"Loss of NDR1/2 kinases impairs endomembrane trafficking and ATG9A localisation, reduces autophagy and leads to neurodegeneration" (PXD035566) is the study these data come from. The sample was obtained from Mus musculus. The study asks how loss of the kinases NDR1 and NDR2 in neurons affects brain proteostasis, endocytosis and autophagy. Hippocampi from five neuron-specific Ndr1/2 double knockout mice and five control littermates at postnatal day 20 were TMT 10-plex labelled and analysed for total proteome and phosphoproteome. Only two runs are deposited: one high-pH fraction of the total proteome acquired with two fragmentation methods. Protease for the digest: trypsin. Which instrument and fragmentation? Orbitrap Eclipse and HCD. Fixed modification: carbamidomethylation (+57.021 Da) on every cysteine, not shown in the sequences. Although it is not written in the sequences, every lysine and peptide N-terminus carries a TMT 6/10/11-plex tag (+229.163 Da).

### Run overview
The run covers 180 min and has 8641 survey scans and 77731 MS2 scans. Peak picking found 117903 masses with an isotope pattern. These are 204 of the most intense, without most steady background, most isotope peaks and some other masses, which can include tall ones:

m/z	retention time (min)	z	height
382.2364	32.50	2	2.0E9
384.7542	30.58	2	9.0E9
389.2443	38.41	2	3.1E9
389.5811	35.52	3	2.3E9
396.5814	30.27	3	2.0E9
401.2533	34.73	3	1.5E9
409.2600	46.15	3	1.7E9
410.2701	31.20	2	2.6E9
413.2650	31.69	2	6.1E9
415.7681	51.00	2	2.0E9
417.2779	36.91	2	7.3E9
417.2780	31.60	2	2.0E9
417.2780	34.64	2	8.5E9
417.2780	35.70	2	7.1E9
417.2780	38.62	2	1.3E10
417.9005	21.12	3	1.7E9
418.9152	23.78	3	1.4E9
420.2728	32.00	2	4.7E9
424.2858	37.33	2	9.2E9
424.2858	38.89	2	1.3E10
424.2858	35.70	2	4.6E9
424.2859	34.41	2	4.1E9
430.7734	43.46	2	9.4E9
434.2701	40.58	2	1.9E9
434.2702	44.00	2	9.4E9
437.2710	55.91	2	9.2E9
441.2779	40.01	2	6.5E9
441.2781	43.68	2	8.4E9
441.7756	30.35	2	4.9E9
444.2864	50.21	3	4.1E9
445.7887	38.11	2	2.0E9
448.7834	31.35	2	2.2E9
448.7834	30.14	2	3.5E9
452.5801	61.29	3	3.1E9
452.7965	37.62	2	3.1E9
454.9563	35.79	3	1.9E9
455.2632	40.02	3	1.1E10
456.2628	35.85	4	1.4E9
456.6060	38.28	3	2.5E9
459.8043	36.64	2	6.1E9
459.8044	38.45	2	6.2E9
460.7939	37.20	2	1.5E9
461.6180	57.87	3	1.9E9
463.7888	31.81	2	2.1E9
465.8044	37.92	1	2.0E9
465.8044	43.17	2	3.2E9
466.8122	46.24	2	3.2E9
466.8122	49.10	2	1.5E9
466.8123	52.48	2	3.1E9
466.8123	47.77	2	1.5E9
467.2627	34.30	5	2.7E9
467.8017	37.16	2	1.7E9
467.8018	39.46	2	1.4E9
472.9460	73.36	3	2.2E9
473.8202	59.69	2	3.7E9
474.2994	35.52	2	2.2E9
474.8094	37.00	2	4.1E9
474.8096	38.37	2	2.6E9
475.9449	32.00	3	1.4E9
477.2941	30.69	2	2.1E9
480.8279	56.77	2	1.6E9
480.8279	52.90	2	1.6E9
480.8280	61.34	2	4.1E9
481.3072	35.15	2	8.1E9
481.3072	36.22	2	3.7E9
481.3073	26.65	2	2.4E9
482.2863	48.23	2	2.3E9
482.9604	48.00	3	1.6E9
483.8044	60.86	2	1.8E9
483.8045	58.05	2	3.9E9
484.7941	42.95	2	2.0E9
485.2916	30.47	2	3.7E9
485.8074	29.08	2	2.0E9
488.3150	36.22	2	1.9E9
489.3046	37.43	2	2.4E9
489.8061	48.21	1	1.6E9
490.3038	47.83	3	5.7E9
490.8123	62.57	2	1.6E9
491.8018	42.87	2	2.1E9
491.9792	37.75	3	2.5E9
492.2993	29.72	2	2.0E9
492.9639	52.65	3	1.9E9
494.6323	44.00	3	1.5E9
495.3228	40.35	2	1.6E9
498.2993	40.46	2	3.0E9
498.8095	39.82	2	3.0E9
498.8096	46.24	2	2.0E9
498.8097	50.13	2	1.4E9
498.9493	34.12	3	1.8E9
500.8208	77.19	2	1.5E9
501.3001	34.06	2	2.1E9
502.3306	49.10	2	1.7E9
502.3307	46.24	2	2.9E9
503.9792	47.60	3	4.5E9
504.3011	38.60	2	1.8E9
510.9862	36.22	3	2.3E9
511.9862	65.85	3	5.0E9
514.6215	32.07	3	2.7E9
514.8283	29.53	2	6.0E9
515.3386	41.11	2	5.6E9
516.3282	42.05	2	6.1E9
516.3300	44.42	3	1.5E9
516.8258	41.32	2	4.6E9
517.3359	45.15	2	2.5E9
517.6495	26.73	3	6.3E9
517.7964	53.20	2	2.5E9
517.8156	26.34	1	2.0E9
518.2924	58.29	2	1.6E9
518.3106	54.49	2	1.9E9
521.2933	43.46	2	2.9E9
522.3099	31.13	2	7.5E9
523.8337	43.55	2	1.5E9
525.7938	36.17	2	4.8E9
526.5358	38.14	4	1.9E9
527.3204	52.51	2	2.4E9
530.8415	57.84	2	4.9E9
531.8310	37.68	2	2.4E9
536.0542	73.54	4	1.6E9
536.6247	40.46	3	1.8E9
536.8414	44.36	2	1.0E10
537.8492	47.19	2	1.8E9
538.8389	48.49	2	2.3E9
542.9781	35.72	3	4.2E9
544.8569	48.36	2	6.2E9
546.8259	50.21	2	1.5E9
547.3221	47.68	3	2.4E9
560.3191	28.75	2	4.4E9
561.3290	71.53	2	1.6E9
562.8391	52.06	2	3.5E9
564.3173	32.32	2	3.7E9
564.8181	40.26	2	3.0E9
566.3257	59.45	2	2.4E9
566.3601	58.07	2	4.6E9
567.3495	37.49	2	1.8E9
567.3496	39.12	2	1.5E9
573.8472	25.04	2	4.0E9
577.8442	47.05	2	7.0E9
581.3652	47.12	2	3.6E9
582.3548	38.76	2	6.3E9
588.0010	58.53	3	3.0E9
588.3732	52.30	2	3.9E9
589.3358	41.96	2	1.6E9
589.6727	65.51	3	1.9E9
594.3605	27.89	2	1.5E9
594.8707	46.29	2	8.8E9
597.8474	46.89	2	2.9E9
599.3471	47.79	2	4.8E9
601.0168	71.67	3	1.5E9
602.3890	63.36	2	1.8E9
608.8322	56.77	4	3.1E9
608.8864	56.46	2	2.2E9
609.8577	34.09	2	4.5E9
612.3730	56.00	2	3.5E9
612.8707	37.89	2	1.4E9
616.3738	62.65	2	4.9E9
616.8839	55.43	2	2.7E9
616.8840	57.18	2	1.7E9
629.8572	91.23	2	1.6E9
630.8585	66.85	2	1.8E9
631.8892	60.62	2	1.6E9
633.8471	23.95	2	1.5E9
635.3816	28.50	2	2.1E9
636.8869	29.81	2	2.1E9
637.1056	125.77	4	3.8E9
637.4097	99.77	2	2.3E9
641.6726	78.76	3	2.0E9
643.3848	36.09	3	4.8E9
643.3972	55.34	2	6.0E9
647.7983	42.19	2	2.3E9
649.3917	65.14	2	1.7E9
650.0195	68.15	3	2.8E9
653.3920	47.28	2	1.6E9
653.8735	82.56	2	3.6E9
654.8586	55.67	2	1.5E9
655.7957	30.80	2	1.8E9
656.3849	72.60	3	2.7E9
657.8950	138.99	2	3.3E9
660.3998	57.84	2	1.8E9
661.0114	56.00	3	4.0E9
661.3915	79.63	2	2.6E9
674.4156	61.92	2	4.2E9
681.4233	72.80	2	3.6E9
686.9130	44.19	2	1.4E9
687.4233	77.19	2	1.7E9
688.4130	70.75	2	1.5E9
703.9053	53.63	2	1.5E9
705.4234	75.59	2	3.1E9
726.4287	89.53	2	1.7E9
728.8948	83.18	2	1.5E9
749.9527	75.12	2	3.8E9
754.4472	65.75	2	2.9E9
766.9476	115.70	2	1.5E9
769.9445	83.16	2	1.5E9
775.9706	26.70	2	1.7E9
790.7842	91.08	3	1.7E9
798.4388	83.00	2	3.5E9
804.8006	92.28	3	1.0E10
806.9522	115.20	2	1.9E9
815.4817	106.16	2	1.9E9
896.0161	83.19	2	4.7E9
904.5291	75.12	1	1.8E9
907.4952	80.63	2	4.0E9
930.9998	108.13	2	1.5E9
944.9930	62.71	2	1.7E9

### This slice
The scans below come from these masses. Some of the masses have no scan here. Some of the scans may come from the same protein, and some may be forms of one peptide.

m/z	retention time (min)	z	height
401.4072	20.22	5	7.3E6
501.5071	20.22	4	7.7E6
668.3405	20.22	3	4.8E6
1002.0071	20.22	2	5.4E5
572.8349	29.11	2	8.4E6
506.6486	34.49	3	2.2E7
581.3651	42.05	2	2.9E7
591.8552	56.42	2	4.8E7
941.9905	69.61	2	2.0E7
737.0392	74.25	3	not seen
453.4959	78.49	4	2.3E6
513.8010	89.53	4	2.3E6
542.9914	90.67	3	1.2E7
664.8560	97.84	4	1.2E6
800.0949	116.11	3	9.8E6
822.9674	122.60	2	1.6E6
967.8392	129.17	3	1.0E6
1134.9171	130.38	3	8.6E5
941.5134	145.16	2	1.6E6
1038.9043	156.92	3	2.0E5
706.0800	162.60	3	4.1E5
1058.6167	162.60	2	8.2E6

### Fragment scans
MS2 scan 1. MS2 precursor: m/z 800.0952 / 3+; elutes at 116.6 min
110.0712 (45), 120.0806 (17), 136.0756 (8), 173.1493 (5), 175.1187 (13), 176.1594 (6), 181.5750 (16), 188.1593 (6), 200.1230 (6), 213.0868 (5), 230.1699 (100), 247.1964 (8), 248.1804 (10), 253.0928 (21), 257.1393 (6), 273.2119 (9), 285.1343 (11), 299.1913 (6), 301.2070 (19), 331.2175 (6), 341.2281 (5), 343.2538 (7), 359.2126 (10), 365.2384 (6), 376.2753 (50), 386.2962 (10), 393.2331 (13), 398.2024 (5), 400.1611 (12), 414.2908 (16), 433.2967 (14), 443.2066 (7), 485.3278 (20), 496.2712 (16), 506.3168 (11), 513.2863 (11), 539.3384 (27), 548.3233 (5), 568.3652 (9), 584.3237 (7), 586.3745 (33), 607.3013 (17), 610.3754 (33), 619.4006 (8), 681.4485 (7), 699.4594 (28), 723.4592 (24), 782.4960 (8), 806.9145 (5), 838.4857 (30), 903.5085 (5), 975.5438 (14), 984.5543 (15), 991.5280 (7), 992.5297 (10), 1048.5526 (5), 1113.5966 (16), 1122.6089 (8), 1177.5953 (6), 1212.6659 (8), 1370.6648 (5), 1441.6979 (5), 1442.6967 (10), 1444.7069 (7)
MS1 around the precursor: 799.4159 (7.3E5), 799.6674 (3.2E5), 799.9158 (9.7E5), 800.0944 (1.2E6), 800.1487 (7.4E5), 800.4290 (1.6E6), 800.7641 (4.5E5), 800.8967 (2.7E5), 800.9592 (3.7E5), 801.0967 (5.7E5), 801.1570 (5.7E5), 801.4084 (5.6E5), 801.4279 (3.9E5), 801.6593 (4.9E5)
Proposed peptides: {"AIATLM(+15.99)SDEVFHDIAYK": "firm"}
Peak assignments: intact tag at 230.1699, y(1)+ at 376.2753, immonium H at 110.0712, y(3)+ at 610.3754, b(4)+ at 586.3745, y(5)+ at 838.4857, b(5)+ at 699.4594, y(2)+ at 539.3384, y(4)+ at 723.4592, HD internal at 253.0928, b(3)+ at 485.3278, b(1)+ at 301.2070, immonium F at 120.0806, b(9)-CH4SO+ at 1113.5966, b(2)+ at 414.2908, b(8)-CH4SO+ at 984.5543, y(6)+ at 975.5438, FHD internal at 400.1611, FH internal at 285.1343, a(2)+ at 386.2962, b(4)-H2O+ at 568.3652, a(1)+ at 273.2119, b(6)-CH4SO+ at 782.4960, immonium Y at 136.0756, b(10)-CH4SO+ at 1212.6659, y(7)+ at 1122.6089, b(5)-H2O+ at 681.4485, b(9)+ at 1177.5953, FH-CO internal at 257.1393, b(8)+ at 1048.5526

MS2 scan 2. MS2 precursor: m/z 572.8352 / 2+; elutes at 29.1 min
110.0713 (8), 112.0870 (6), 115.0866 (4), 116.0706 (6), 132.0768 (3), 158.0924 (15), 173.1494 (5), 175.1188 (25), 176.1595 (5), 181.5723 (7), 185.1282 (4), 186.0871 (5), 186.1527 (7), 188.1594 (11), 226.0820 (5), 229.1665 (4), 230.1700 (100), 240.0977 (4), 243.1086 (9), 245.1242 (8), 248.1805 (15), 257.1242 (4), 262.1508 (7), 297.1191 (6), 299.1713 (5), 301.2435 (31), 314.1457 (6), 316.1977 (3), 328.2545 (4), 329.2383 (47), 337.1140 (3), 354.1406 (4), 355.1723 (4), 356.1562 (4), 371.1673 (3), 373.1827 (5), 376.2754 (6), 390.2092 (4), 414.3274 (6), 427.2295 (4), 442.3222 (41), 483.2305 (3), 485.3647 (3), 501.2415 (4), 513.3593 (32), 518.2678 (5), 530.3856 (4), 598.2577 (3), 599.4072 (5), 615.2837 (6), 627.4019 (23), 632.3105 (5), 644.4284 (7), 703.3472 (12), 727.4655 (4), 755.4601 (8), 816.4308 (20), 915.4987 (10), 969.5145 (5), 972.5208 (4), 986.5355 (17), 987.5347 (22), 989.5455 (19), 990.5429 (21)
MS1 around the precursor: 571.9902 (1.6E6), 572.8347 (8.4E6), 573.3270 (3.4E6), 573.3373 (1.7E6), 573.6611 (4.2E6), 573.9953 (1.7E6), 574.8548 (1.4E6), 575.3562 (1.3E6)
Proposed peptides: {"VIANQQSR": "firm"}
Peak assignments: intact tag at 230.1700, b(1)+ at 329.2383, b(2)+ at 442.3222, b(3)+ at 513.3593, a(1)+ at 301.2435, y(1)+ at 175.1188, b(4)+ at 627.4019, y(7)+ at 816.4308, y(1)-NH3+ at 158.0924, y(6)+ at 703.3472, NQ internal at 243.1086, y(2)-NH3+ at 245.1242, b(5)+ at 755.4601, y(2)+ at 262.1508, a(2)+ at 414.3274, y(5)-NH3+ at 615.2837, ANQ internal at 314.1457, immonium R-NH3 at 112.0870, AN internal at 186.0871, y(3)-NH3+ at 373.1827, a(4)+ at 599.4072, IAN internal at 299.1713, y(4)+ at 518.2678, y(5)+ at 632.3105, a(5)+ at 727.4655, y(3)+ at 390.2092, QQ internal at 257.1242, IA internal at 185.1282, IANQ internal at 427.2295, y(4)-NH3+ at 501.2415, a(3)+ at 485.3647, NQQ internal at 371.1673

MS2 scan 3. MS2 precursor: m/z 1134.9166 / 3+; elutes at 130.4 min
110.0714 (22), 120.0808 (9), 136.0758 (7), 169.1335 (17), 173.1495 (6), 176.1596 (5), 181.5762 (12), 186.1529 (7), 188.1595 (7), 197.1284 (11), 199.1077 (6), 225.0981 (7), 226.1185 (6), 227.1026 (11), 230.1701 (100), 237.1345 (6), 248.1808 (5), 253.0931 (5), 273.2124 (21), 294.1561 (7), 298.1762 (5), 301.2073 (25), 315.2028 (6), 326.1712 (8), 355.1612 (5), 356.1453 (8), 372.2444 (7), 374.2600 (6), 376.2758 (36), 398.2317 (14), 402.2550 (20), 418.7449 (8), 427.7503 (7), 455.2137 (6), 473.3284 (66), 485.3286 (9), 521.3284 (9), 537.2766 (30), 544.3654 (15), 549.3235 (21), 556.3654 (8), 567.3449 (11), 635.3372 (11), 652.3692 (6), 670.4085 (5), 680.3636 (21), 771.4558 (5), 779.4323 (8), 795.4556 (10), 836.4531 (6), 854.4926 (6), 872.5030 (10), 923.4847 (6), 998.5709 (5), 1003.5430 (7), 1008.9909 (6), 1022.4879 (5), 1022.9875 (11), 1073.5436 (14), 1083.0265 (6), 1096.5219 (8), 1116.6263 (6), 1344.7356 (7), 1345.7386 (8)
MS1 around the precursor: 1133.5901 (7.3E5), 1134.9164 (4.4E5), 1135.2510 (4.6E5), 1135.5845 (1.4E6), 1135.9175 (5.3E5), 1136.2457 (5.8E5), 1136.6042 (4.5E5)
Proposed peptides: {"ATFMVGSYGPRPEEYEFLTPVEEAPK": "good"}
Peak assignments: intact tag at 230.1701, y(2)+ at 473.3284, y(1)+ at 376.2758, b(1)+ at 301.2073, b(4)+ at 680.3636, b(3)+ at 549.3235, a(1)+ at 273.2124, b(2)+ at 402.2550, y(3)+ at 544.3654, y(16)-NH3++ at 1073.5436, b(16)++ isotope at 1022.9875, a(3)+ at 521.3284, immonium F at 120.0808, b(5)+ at 779.4323, PEE internal at 356.1453, PVE internal at 326.1712, immonium Y at 136.0758, b(7)+ at 923.4847, b(6)+ at 836.4531, a(2)+ at 374.2600, PVEE internal at 455.2137, a(4)+ at 652.3692, b(16)++ at 1022.4879, y(7)+ at 998.5709, TPV internal at 298.1762
Looks chimeric with: AALAGGTTMILDHVFPDAGVSLLAAYEQWR, 3+, precursor 1134.93. Ions: b(2)+ at 372.2444, b(3)+ at 485.3286, b(4)+ at 556.3654, b(6)+ at 670.4085, b(7)+ at 771.4558, b(8)+ at 872.5030, b(9)+ at 1003.5430, b(10)+ at 1116.6263, b(12)+ at 1344.7356

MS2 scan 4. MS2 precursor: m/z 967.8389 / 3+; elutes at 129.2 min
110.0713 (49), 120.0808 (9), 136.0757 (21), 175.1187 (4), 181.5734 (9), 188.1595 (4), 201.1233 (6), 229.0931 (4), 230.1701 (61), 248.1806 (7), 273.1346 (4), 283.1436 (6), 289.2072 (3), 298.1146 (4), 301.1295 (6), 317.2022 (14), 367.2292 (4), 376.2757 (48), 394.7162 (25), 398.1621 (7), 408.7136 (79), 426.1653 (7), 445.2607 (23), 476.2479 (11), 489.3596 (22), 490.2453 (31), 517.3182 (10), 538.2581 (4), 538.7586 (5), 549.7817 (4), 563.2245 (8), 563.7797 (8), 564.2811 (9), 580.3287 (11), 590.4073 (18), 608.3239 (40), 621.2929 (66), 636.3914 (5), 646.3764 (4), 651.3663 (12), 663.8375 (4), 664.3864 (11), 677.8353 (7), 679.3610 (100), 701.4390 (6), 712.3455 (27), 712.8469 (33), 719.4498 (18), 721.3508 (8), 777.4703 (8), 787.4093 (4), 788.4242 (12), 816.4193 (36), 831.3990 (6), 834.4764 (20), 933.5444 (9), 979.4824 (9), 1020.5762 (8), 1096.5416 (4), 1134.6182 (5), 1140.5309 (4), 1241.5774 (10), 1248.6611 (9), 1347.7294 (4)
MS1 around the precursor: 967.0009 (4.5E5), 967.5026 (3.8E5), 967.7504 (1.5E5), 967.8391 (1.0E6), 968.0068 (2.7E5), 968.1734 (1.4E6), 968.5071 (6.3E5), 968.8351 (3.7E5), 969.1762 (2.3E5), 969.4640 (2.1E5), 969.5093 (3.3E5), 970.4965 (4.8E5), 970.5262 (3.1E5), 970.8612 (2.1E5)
Proposed peptides: {"SQYAHYFDLSLVNNSVDETLK": "firm"}
Peak assignments: b(4)+ at 679.3610, b(5)++ at 408.7136, b(8)++ at 621.2929, intact tag at 230.1701, immonium H at 110.0713, y(1)+ at 376.2757, b(3)+ at 608.3239, b(5)+ at 816.4193, b(10)-H2O++ isotope at 712.8469, b(6)++ at 490.2453, b(10)-H2O++ at 712.3455, b(2)+ at 445.2607, y(2)+ at 489.3596, immonium Y at 136.0757, y(5)+ at 834.4764, y(4)+ at 719.4498, y(3)+ at 590.4073, b(1)+ at 317.2022, a(5)+ at 788.4242, a(4)+ at 651.3663, a(3)+ at 580.3287, b(8)+ at 1241.5774, immonium F at 120.0808, b(7)++ isotope at 564.2811, b(6)+ at 979.4824, y(9)+ at 1248.6611, y(6)+ at 933.5444, b(7)++ at 563.7797, b(10)++ at 721.3508, y(7)+ at 1020.5762, HYFD internal at 563.2245, b(9)++ at 677.8353, YFD internal at 426.1653, y(4)-H2O+ at 701.4390, LS internal at 201.1233, HY internal at 301.1295, y(8)+ at 1134.6182, NN internal at 229.0931, HY-CO internal at 273.1346, y(10)+ at 1347.7294, a(1)+ at 289.2072

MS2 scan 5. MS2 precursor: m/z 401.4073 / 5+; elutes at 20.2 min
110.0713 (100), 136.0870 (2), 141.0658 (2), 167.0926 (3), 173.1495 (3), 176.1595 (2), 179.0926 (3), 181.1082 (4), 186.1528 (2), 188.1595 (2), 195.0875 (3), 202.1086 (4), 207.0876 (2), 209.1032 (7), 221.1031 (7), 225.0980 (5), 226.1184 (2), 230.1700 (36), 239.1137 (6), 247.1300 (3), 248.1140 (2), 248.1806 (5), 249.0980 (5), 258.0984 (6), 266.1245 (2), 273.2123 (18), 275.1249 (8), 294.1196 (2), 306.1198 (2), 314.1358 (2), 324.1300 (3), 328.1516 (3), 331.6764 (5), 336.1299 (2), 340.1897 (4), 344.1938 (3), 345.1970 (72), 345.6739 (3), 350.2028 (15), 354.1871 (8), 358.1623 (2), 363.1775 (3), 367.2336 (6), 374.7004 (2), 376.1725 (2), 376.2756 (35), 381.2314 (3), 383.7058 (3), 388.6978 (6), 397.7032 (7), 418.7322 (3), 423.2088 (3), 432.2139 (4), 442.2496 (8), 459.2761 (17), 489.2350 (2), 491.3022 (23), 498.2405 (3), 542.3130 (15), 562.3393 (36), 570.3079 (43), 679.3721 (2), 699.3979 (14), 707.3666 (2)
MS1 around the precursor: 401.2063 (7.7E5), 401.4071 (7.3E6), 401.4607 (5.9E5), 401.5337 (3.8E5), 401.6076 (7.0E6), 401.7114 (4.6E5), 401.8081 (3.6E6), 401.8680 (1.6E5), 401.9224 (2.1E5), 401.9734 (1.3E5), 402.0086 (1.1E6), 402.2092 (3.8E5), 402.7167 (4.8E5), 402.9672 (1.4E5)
Proposed peptides: {"DPQHSSNATHHADK": "firm"}
Peak assignments: immonium H at 110.0713, b(1)+ at 345.1970, b(3)+ at 570.3079, intact tag at 230.1700, y(3)+ at 562.3393, y(1)+ at 376.2756, y(2)+ at 491.3022, a(3)+ at 542.3130, y(4)++ at 350.2028, y(4)+ at 699.3979, b(4)++ at 354.1871, b(2)+ at 442.2496, HH internal at 275.1249, TH-H2O internal at 221.1031, b(5)++ at 397.7032, HA internal at 209.1032, TH internal at 239.1137, b(5)-H2O++ at 388.6978, HS internal at 225.0980, b(6)-H2O++ at 432.2139, HA-CO internal at 181.1082, y(5)++ at 418.7322, HH-CO internal at 247.1300, b(4)-NH3++ at 345.6739, HAD internal at 324.1300, b(7)++ at 498.2405, PQH internal at 363.1775, b(7)-H2O++ at 489.2350, b(4)+ at 707.3666, HS-H2O internal at 207.0876, THH internal at 376.1725, PQ internal at 226.1184, a(4)+ at 679.3721, QH internal at 266.1245, THH-H2O internal at 358.1623

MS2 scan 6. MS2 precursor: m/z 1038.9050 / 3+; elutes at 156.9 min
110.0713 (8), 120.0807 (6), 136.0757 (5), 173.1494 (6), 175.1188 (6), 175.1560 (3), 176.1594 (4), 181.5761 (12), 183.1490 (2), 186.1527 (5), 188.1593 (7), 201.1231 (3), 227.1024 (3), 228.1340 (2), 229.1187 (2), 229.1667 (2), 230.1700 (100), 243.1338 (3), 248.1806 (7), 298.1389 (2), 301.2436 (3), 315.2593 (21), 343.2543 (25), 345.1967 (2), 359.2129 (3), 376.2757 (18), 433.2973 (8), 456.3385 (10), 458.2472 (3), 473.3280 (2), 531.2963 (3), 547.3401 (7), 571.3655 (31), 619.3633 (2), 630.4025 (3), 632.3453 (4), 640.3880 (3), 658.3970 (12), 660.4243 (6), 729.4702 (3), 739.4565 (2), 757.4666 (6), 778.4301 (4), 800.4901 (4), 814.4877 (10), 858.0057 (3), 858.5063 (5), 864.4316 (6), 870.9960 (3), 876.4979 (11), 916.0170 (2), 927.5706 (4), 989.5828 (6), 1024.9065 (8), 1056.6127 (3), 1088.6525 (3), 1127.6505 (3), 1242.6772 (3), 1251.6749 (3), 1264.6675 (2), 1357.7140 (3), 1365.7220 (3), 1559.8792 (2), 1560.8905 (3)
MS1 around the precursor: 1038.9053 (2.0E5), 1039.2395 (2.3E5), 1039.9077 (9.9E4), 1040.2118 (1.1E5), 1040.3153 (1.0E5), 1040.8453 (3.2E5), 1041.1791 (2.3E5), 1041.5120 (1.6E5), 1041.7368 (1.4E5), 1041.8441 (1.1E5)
Proposed peptides: unknown

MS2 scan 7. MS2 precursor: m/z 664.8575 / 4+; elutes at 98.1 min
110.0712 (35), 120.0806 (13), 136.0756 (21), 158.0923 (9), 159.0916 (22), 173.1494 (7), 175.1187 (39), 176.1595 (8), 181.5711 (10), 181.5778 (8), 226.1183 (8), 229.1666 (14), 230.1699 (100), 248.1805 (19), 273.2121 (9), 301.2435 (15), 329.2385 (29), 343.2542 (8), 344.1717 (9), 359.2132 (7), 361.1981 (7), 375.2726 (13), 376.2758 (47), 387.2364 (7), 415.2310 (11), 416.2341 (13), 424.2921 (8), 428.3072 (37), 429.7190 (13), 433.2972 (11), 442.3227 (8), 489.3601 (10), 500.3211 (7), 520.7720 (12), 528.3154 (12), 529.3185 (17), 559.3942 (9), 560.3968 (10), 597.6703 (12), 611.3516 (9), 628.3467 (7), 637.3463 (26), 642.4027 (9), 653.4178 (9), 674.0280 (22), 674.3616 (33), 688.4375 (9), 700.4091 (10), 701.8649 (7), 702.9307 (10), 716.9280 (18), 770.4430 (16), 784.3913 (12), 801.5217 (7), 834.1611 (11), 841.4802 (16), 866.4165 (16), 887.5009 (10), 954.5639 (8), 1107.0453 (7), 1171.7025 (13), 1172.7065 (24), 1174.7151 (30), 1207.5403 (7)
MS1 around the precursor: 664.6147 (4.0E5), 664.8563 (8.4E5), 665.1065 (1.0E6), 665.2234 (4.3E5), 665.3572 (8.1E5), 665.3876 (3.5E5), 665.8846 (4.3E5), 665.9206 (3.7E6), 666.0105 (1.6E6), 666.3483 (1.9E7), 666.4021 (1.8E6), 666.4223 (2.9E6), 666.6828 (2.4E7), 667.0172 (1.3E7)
Proposed peptides: {"VVPQIRIEREPEDNDYLWR": "good"}
Peak assignments: intact tag at 230.1699, y(1)+ at 175.1187, b(2)+ at 428.3072, b(15)+++ isotope at 674.3616, b(1)+ at 329.2385, y(4)+ at 637.3463, immonium W at 159.0916, b(15)+++ at 674.0280, immonium Y at 136.0756, b(10)-NH3++ at 716.9280, y(6)+ at 866.4165, a(1)+ at 301.2435, b(13)+++ at 597.6703, y(2)-NH3+ at 344.1717, b(4)+ at 653.4178, y(1)-NH3+ at 158.0923, y(2)+ at 361.1981, y(9)+ at 1207.5403

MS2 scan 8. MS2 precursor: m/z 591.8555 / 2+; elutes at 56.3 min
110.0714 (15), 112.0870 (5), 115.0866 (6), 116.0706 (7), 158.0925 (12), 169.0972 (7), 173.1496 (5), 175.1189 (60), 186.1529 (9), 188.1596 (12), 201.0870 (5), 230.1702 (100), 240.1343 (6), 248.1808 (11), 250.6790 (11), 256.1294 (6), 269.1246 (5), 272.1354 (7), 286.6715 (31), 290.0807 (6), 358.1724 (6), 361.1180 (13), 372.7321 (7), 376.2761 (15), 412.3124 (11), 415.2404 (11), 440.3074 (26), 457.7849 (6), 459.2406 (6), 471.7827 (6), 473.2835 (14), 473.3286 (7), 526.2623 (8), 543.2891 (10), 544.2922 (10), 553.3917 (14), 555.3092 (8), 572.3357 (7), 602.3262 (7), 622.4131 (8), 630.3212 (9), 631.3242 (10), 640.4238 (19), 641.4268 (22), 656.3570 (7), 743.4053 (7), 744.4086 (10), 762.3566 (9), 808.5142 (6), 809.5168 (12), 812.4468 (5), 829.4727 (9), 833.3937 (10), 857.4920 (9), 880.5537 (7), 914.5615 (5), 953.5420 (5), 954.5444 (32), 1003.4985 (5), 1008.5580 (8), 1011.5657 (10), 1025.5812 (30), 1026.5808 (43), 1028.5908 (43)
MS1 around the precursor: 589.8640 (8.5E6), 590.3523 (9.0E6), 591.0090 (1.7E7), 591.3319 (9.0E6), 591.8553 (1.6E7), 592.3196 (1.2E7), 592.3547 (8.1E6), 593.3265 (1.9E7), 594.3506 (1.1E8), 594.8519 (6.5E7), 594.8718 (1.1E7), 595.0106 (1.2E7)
Proposed peptides: {"PLISPAAER": "firm"}
Peak assignments: intact tag at 230.1702, y(1)+ at 175.1189, b(2)+ at 440.3074, b(4)+ at 640.4238, b(3)+ at 553.3917, y(1)-NH3+ at 158.0925, a(2)+ at 412.3124, y(5)+ at 543.2891, y(6)+ at 630.3212, b(4)-H2O+ at 622.4131, y(5)-NH3+ at 526.2623, y(7)+ at 743.4053, y(3)-NH3+ at 358.1724, PAA internal at 240.1343, SPA internal at 256.1294, b(6)+ at 808.5142, immonium R-NH3 at 112.0870

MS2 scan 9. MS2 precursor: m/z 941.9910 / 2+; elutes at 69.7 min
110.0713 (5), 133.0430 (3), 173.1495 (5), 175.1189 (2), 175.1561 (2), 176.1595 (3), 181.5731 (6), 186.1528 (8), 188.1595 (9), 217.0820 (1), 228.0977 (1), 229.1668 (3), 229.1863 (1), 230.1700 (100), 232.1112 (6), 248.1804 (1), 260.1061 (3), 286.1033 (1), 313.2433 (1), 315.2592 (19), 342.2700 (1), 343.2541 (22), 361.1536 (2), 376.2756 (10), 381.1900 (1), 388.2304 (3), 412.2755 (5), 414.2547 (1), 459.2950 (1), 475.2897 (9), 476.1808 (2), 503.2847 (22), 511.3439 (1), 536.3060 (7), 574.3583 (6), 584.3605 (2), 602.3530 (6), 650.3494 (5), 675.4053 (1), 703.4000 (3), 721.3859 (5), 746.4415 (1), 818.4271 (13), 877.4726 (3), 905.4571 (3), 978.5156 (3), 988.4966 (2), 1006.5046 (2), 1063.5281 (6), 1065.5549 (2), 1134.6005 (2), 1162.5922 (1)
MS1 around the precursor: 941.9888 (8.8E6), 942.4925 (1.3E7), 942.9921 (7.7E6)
Proposed peptides: {"ICVTDSTGVANCK": "firm"}
Peak assignments: intact tag at 230.1700, b(2)+ at 503.2847, b(1)+ at 343.2541, a(1)+ at 315.2592, b(5)+ at 818.4271, y(1)+ at 376.2756, a(2)+ at 475.2897, y(2)+ at 536.3060, CV-CO internal at 232.1112, a(3)+ at 574.3583, b(3)+ at 602.3530, b(8)+ at 1063.5281, y(3)+ at 650.3494, y(4)+ at 721.3859, y(6)+ at 877.4726, b(6)+ at 905.4571, CV internal at 260.1061, y(7)+ at 978.5156, b(4)+ at 703.4000, immonium C(cam) at 133.0430, CVT internal at 361.1536, y(8)+ at 1065.5549, a(9)+ at 1134.6005, b(7)+ at 1006.5046, CVTD internal at 476.1808, b(7)-H2O+ at 988.4966, b(9)+ at 1162.5922, a(4)+ at 675.4053, TD internal at 217.0820

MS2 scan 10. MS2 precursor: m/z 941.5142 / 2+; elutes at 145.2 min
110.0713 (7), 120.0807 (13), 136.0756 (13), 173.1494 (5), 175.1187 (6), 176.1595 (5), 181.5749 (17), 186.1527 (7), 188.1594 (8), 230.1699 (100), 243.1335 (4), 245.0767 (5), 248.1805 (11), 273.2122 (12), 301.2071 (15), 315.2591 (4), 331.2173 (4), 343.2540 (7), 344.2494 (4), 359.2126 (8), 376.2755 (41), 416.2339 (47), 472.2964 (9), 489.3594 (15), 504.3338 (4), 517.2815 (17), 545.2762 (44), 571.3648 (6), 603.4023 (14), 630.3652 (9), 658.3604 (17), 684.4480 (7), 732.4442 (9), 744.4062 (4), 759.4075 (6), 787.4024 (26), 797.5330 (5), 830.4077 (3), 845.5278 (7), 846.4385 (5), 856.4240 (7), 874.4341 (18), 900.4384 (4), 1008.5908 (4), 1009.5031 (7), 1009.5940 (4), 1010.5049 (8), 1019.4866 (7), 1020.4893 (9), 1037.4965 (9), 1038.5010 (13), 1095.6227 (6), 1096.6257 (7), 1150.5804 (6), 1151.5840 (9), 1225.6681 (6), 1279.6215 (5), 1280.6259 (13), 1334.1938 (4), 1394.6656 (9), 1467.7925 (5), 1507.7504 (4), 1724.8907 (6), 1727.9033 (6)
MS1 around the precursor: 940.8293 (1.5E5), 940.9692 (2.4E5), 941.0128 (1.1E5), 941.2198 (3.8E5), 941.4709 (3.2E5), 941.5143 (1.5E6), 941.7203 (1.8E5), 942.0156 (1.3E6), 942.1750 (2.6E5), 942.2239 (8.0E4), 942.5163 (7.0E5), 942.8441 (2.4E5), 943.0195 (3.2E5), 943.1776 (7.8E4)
Proposed peptides: {"ADEIESYLENLK": "firm"}
Peak assignments: intact tag at 230.1699, b(2)+ at 416.2339, b(3)+ at 545.2762, y(1)+ at 376.2755, b(5)+ at 787.4024, b(6)+ at 874.4341, a(3)+ at 517.2815, b(4)+ at 658.3604, y(2)+ at 489.3594, b(1)+ at 301.2071, y(3)+ at 603.4023, immonium Y at 136.0756, a(1)+ at 273.2122, b(7)+ at 1037.4965, y(4)+ at 732.4442, a(4)+ at 630.3652, b(7)-H2O+ isotope at 1020.4893, a(7)+ isotope at 1010.5049, b(6)-H2O+ at 856.4240, b(7)-H2O+ at 1019.4866, y(5)+ at 845.5278, y(7)+ isotope at 1096.6257, a(7)+ at 1009.5031, b(8)+ at 1150.5804, y(7)+ at 1095.6227, a(5)+ at 759.4075, b(9)+ at 1279.6215, DE internal at 245.0767, a(6)+ at 846.4385, EI internal at 243.1335, y(6)+ isotope at 1009.5940, y(6)+ at 1008.5908

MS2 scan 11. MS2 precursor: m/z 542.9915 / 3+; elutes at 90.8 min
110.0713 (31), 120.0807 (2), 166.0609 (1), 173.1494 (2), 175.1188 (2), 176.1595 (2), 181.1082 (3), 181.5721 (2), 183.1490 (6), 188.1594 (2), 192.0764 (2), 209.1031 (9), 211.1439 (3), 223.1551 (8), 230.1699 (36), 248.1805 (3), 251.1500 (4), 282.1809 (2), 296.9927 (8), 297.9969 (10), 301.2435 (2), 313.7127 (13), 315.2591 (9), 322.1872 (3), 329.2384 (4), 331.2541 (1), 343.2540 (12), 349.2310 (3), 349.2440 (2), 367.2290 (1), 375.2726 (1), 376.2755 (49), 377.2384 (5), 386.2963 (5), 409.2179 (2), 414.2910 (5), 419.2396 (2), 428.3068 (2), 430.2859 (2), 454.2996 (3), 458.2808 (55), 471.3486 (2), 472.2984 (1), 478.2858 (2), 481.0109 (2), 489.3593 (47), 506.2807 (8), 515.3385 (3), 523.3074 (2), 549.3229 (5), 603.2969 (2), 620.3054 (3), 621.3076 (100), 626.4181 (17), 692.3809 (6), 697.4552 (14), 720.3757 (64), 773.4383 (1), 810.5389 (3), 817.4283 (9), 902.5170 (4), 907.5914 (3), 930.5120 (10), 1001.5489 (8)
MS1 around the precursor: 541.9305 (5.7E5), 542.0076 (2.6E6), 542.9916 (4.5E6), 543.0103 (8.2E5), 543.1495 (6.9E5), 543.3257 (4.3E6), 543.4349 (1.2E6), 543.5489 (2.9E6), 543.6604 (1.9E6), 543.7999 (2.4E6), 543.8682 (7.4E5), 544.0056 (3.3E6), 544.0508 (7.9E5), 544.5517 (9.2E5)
Proposed peptides: {"FEDVPIAHIK": "firm"}
Peak assignments: b(3)+ at 621.3076, b(4)+ at 720.3757, y(1)+ at 376.2755, y(2)+ at 489.3593, intact tag at 230.1699, immonium H at 110.0713, y(3)+ at 626.4181, y(4)+ at 697.4552, y(3)++ at 313.7127, b(6)+ at 930.5120, AH internal at 209.1031, b(5)+ at 817.4283, b(7)+ at 1001.5489, HI-CO internal at 223.1551, b(2)+ at 506.2807, PI-CO internal at 183.1490, a(4)+ at 692.3809, b(1)+ at 377.2384, HI internal at 251.1500, a(6)+ at 902.5170, PI internal at 211.1439, AH-CO internal at 181.1082, y(6)+ at 907.5914, IAH internal at 322.1872, y(5)+ at 810.5389, y(6)++ at 454.2996, y(4)++ at 349.2310, PIA internal at 282.1809, y(2)-H2O+ at 471.3486, immonium F at 120.0807, a(2)+ at 478.2858, a(1)+ at 349.2440, PIAH internal at 419.2396, b(3)-H2O+ at 603.2969

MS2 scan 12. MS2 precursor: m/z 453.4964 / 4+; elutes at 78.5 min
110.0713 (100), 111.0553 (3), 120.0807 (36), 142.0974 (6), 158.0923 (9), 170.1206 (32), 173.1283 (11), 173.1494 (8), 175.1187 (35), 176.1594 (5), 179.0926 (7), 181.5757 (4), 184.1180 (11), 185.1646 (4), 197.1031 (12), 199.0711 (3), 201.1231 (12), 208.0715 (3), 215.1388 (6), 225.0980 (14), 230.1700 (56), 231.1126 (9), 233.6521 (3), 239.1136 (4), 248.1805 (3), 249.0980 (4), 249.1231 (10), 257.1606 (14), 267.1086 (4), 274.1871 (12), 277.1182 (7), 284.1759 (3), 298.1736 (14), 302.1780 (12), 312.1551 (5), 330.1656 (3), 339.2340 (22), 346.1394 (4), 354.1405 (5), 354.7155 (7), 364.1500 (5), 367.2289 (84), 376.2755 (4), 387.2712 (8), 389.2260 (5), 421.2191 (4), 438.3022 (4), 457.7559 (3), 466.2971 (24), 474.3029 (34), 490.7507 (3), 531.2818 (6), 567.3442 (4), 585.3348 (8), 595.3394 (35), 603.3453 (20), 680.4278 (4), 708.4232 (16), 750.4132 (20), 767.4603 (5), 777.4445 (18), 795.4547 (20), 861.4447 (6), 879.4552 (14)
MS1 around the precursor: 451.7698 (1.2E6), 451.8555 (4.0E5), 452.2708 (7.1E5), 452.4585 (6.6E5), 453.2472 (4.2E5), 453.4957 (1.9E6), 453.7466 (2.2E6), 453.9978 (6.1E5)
Proposed peptides: {"HVELSHEFESLVR": "firm"}
Peak assignments: immonium H at 110.0713, b(1)+ at 367.2289, intact tag at 230.1700, immonium F at 120.0807, b(3)+ at 595.3394, y(1)+ at 175.1187, y(4)+ at 474.3029, b(2)+ at 466.2971, a(1)+ at 339.2340, b(5)+ at 795.4547, y(6)+ at 750.4132, y(5)+ at 603.3453, b(5)-H2O+ at 777.4445, b(4)+ at 708.4232, y(7)+ at 879.4552, b(3)++ at 298.1736, SH internal at 225.0980, y(2)-NH3+ at 257.1606, y(5)++ at 302.1780, SH-CO internal at 197.1031, y(2)+ at 274.1871, LS internal at 201.1231, LS-CO internal at 173.1283, b(1)++ at 184.1180, EF-CO internal at 249.1231, y(1)-NH3+ at 158.0923, y(5)-H2O+ at 585.3348, y(3)+ at 387.2712, EF internal at 277.1182, b(4)++ at 354.7155, y(7)-H2O+ at 861.4447, b(7)++ at 531.2818, a(5)+ at 767.4603, SHE internal at 354.1405, ELS-H2O internal at 312.1551, FES internal at 364.1500, b(5)-H2O++ at 389.2260, a(4)+ at 680.4278, HE internal at 267.1086, a(2)+ at 438.3022, HE-CO internal at 239.1136, HE-H2O internal at 249.0980, FES-H2O internal at 346.1394, a(3)+ at 567.3442, ELS internal at 330.1656, b(6)-H2O++ at 457.7559, b(2)++ at 233.6521

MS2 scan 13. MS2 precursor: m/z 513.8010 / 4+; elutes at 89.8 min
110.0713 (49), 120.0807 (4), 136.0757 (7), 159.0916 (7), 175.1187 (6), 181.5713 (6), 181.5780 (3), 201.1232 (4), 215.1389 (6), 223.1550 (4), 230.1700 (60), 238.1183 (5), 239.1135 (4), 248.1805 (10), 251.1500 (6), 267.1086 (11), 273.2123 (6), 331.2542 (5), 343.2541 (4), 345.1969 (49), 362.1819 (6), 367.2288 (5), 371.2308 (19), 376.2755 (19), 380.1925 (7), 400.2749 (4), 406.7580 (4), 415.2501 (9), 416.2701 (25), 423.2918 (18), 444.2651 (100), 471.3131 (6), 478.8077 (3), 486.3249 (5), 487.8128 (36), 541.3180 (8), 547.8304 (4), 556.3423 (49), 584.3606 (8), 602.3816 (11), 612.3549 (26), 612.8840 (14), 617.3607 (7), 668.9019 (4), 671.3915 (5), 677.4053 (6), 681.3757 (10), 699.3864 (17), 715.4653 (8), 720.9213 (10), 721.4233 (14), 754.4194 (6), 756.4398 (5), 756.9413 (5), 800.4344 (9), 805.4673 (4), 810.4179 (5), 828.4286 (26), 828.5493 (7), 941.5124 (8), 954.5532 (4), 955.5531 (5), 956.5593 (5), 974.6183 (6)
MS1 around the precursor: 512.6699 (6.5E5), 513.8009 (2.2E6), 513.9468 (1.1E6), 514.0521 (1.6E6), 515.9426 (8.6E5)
Proposed peptides: {"DVPASELHELLSRK": "firm"}
Peak assignments: b(2)+ at 444.2651, intact tag at 230.1700, y(7)++ at 556.3423, b(1)+ at 345.1969, immonium H at 110.0713, y(6)++ at 487.8128, b(4)+ at 612.3549, b(6)+ at 828.4286, a(2)+ at 416.2701, y(1)+ at 376.2755, y(7)+++ at 371.2308, y(5)++ at 423.2918, b(5)+ at 699.3864, y(8)++ at 612.8840, y(10)++ isotope at 721.4233, HE internal at 267.1086, y(3)-NH3+ at 602.3816, b(5)-H2O+ at 681.3757, y(10)++ at 720.9213, a(6)+ at 800.4344, y(4)-NH3+ at 715.4653, b(7)+ at 941.5124, a(4)+ at 584.3606, b(3)+ at 541.3180, y(5)-NH3+ at 828.5493, ELH internal at 380.1925, y(9)++ at 677.4053, ELH-H2O internal at 362.1819, y(6)+ at 974.6183, LH internal at 251.1500, y(11)++ isotope at 756.9413, a(5)+ at 671.3915, b(6)-H2O+ at 810.4179, y(11)++ at 756.4398, LS internal at 201.1232, LH-CO internal at 223.1550, HE-CO internal at 239.1135, y(7)-NH3++ at 547.8304, y(6)-H2O++ at 478.8077

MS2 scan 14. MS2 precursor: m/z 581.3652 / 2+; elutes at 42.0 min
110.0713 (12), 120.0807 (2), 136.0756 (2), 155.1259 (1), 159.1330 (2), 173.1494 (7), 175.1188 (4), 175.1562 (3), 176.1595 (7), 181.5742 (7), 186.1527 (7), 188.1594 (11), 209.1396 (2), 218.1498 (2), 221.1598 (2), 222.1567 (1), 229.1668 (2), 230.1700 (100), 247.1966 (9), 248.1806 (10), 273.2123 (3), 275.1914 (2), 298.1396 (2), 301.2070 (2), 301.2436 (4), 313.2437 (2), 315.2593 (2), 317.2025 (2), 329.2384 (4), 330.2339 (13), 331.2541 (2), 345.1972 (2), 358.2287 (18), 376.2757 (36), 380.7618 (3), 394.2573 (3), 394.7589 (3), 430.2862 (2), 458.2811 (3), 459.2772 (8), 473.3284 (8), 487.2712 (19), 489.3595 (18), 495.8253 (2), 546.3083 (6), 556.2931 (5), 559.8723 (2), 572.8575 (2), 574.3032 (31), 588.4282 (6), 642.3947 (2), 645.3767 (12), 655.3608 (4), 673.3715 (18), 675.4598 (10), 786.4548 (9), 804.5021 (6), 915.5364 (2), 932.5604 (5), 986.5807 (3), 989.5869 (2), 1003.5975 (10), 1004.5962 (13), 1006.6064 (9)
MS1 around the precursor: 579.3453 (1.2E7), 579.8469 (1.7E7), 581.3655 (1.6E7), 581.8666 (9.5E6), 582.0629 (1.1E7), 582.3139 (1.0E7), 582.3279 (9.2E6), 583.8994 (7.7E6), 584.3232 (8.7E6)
Proposed peptides: {"DAASVLK": "tentative"}
Peak assignments: intact tag at 230.1700, y(1)+ at 376.2757, b(4)+ at 574.3032, b(3)+ at 487.2712, b(5)+ at 673.3715, y(2)+ at 489.3595, a(5)+ at 645.3767, y(4)+ at 675.4598, b(6)+ at 786.4548, a(3)+ at 459.2772, y(3)+ at 588.4282, a(4)+ at 546.3083, b(4)-H2O+ at 556.2931, b(5)-H2O+ at 655.3608, b(1)+ at 345.1972, a(1)+ at 317.2025, p-NH3++ at 572.8575

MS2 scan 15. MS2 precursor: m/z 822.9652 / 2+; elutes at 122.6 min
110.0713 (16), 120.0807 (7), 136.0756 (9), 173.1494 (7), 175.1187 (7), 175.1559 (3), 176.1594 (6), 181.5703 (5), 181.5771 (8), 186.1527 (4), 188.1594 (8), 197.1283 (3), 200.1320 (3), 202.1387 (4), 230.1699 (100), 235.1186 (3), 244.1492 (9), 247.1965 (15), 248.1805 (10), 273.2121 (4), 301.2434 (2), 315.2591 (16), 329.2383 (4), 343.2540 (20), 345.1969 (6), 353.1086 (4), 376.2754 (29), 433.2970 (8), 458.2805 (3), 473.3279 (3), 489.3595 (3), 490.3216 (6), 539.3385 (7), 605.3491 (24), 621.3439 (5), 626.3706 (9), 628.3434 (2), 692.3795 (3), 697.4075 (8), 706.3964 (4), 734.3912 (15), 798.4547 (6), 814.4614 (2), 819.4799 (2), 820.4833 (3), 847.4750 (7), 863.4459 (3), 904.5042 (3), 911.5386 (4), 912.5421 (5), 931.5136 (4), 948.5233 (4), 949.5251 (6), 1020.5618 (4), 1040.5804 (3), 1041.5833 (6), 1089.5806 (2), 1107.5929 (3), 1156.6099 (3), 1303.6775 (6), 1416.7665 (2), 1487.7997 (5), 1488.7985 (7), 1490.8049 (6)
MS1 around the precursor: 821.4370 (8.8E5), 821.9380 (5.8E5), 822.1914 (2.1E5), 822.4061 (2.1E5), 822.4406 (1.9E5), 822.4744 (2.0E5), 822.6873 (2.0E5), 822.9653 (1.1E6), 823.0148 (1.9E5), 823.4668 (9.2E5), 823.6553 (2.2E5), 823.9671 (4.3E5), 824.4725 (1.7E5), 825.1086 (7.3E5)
Proposed peptides: {"LFDELTASYK": "firm"}
Peak assignments: intact tag at 230.1699, y(1)+ at 376.2754, b(3)+ at 605.3491, b(1)+ at 343.2540, a(1)+ at 315.2591, b(4)+ at 734.3912, y(3)+ at 626.3706, immonium Y at 136.0756, y(4)+ at 697.4075, y(2)+ at 539.3385, b(5)+ at 847.4750, immonium F at 120.0807, y(5)+ at 798.4547, b(2)+ at 490.3216, b(6)+ at 948.5233, a(4)+ at 706.3964, y(6)+ at 911.5386, y(7)+ at 1040.5804, a(5)+ at 819.4799

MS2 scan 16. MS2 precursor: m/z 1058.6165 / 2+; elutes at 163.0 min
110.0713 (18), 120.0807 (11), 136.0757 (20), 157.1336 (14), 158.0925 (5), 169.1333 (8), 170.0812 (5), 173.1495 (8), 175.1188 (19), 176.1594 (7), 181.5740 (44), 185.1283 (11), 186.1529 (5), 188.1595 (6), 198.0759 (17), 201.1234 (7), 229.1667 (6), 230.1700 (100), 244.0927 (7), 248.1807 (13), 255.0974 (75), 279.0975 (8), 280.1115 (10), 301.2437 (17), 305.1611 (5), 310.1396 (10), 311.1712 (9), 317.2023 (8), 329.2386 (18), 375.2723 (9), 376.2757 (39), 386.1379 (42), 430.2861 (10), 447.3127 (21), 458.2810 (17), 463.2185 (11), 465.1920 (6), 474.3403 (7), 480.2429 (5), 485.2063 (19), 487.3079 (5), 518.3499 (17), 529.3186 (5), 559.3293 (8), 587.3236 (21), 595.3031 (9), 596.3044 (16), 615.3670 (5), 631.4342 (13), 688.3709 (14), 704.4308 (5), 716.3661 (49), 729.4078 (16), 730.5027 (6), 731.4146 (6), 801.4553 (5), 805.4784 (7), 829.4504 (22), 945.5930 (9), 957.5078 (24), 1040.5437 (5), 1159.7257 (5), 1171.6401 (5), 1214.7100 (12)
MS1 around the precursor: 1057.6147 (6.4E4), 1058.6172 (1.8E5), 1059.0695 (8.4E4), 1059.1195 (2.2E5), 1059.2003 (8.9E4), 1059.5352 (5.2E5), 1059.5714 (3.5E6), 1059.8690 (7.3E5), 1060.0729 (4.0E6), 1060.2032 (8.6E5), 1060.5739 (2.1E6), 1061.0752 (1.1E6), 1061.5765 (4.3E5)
Proposed peptides: {"VEEEIQTLSQVLAAK": "firm"}
Peak assignments: intact tag at 230.1700, b(4)+ at 716.3661, y(1)+ at 376.2757, b(6)+ at 957.5078, b(5)+ at 829.4504, b(3)+ at 587.3236, y(2)+ at 447.3127, b(1)+ at 329.2386, y(3)+ at 518.3499, a(1)+ at 301.2437, b(2)+ at 458.2810, a(4)+ at 688.3709, y(4)+ at 631.4342, a(2)+ at 430.2861, y(7)+ at 945.5930, a(3)+ at 559.3293, y(5)+ at 730.5027, b(7)-H2O+ at 1040.5437, b(8)+ at 1171.6401, a(5)+ at 801.4553, y(9)+ at 1159.7257

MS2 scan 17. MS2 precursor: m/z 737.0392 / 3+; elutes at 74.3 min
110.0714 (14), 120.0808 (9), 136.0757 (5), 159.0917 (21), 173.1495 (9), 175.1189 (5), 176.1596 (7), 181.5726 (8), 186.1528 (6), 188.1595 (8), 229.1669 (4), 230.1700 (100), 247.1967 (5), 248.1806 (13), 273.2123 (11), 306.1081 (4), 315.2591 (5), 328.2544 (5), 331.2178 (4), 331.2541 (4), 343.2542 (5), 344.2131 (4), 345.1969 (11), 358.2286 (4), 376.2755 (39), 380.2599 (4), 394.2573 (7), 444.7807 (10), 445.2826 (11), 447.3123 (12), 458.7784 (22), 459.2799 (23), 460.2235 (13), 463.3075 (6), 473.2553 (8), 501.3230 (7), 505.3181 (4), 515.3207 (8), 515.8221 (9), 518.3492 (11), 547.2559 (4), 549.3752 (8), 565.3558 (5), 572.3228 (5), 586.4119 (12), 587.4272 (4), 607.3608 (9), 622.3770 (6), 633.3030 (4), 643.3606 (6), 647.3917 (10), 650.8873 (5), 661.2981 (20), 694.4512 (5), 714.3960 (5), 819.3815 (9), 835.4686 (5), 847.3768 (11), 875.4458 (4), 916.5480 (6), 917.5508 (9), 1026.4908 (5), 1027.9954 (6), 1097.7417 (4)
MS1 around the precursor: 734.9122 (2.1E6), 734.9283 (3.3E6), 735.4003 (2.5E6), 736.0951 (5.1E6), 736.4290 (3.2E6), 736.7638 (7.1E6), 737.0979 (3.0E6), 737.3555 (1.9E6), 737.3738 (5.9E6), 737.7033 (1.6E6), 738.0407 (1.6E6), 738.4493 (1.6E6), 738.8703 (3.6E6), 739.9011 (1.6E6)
Proposed peptides: {"DDSNWWQGRVEGSSK": "firm"}
Peak assignments: intact tag at 230.1700, y(1)+ at 376.2755, immonium W at 159.0917, b(4)+ at 661.2981, b(2)+ at 460.2235, b(1)+ at 345.1969, b(5)+ at 847.3768, y(4)+ at 607.3608, a(5)+ at 819.3815, y(2)+ at 463.3075, y(6)+ at 835.4686, a(4)+ at 633.3030, y(13)++ at 875.4458, b(3)+ at 547.2559

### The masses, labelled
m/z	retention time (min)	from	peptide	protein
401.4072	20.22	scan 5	DPQHSSNATHHADK	Slc4a4
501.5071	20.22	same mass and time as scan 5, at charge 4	DPQHSSNATHHADK	Slc4a4
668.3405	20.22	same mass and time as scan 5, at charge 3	DPQHSSNATHHADK	Slc4a4
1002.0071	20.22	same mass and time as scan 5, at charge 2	DPQHSSNATHHADK	Slc4a4
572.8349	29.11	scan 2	VIANQQSR	Mpp1
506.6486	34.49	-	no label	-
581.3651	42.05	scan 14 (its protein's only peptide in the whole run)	DAASVLK (uncertain)	Per1, if the peptide is right (rests on one peptide)
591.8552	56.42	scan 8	PLISPAAER	Slc4a4
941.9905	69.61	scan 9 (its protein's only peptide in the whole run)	ICVTDSTGVANCK	Cldn10 (rests on one peptide)
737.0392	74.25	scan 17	DDSNWWQGRVEGSSK	Mpp1
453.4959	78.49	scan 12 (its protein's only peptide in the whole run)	HVELSHEFESLVR	Ddc (rests on one peptide)
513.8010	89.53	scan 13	DVPASELHELLSRK	Ppp2r5b
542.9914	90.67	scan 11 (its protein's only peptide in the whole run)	FEDVPIAHIK	Mrps11 (rests on one peptide)
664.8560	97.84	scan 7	VVPQIRIEREPEDNDYLWR	Slc4a4
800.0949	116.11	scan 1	AIATLM(+15.99)SDEVFHDIAYK	Slc4a4
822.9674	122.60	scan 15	LFDELTASYK	Ppp2r5b
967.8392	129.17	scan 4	SQYAHYFDLSLVNNSVDETLK	Mpp1
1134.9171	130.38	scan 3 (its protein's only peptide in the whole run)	ATFMVGSYGPRPEEYEFLTPVEEAPK	Arhgdib (rests on one peptide)
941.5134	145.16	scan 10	ADEIESYLENLK	Tmem87a
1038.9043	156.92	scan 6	no label	-
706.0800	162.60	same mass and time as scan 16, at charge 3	VEEEIQTLSQVLAAK	Tpd52
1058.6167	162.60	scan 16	VEEEIQTLSQVLAAK	Tpd52

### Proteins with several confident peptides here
- Scans 1, 5, 7 and 8: 4 peptides of Anion exchange protein (Slc4a4, E9Q8N8). These scans cover residues 83-91, 343-359, 1036-1049 and 1068-1086 of its 1094 residues.
- Scans 2, 4 and 17: 3 peptides of 55 kDa erythrocyte membrane protein (Mpp1, P70290). These scans cover residues 148-155, 198-212 and 424-444 of its 466 residues.
- Scans 13 and 15: 2 peptides of Serine/threonine-protein phosphatase 2A 56 kDa regulatory subunit beta isoform (Ppp2r5b, Q6PD28). These scans cover residues 67-80 and 435-444 of its 497 residues.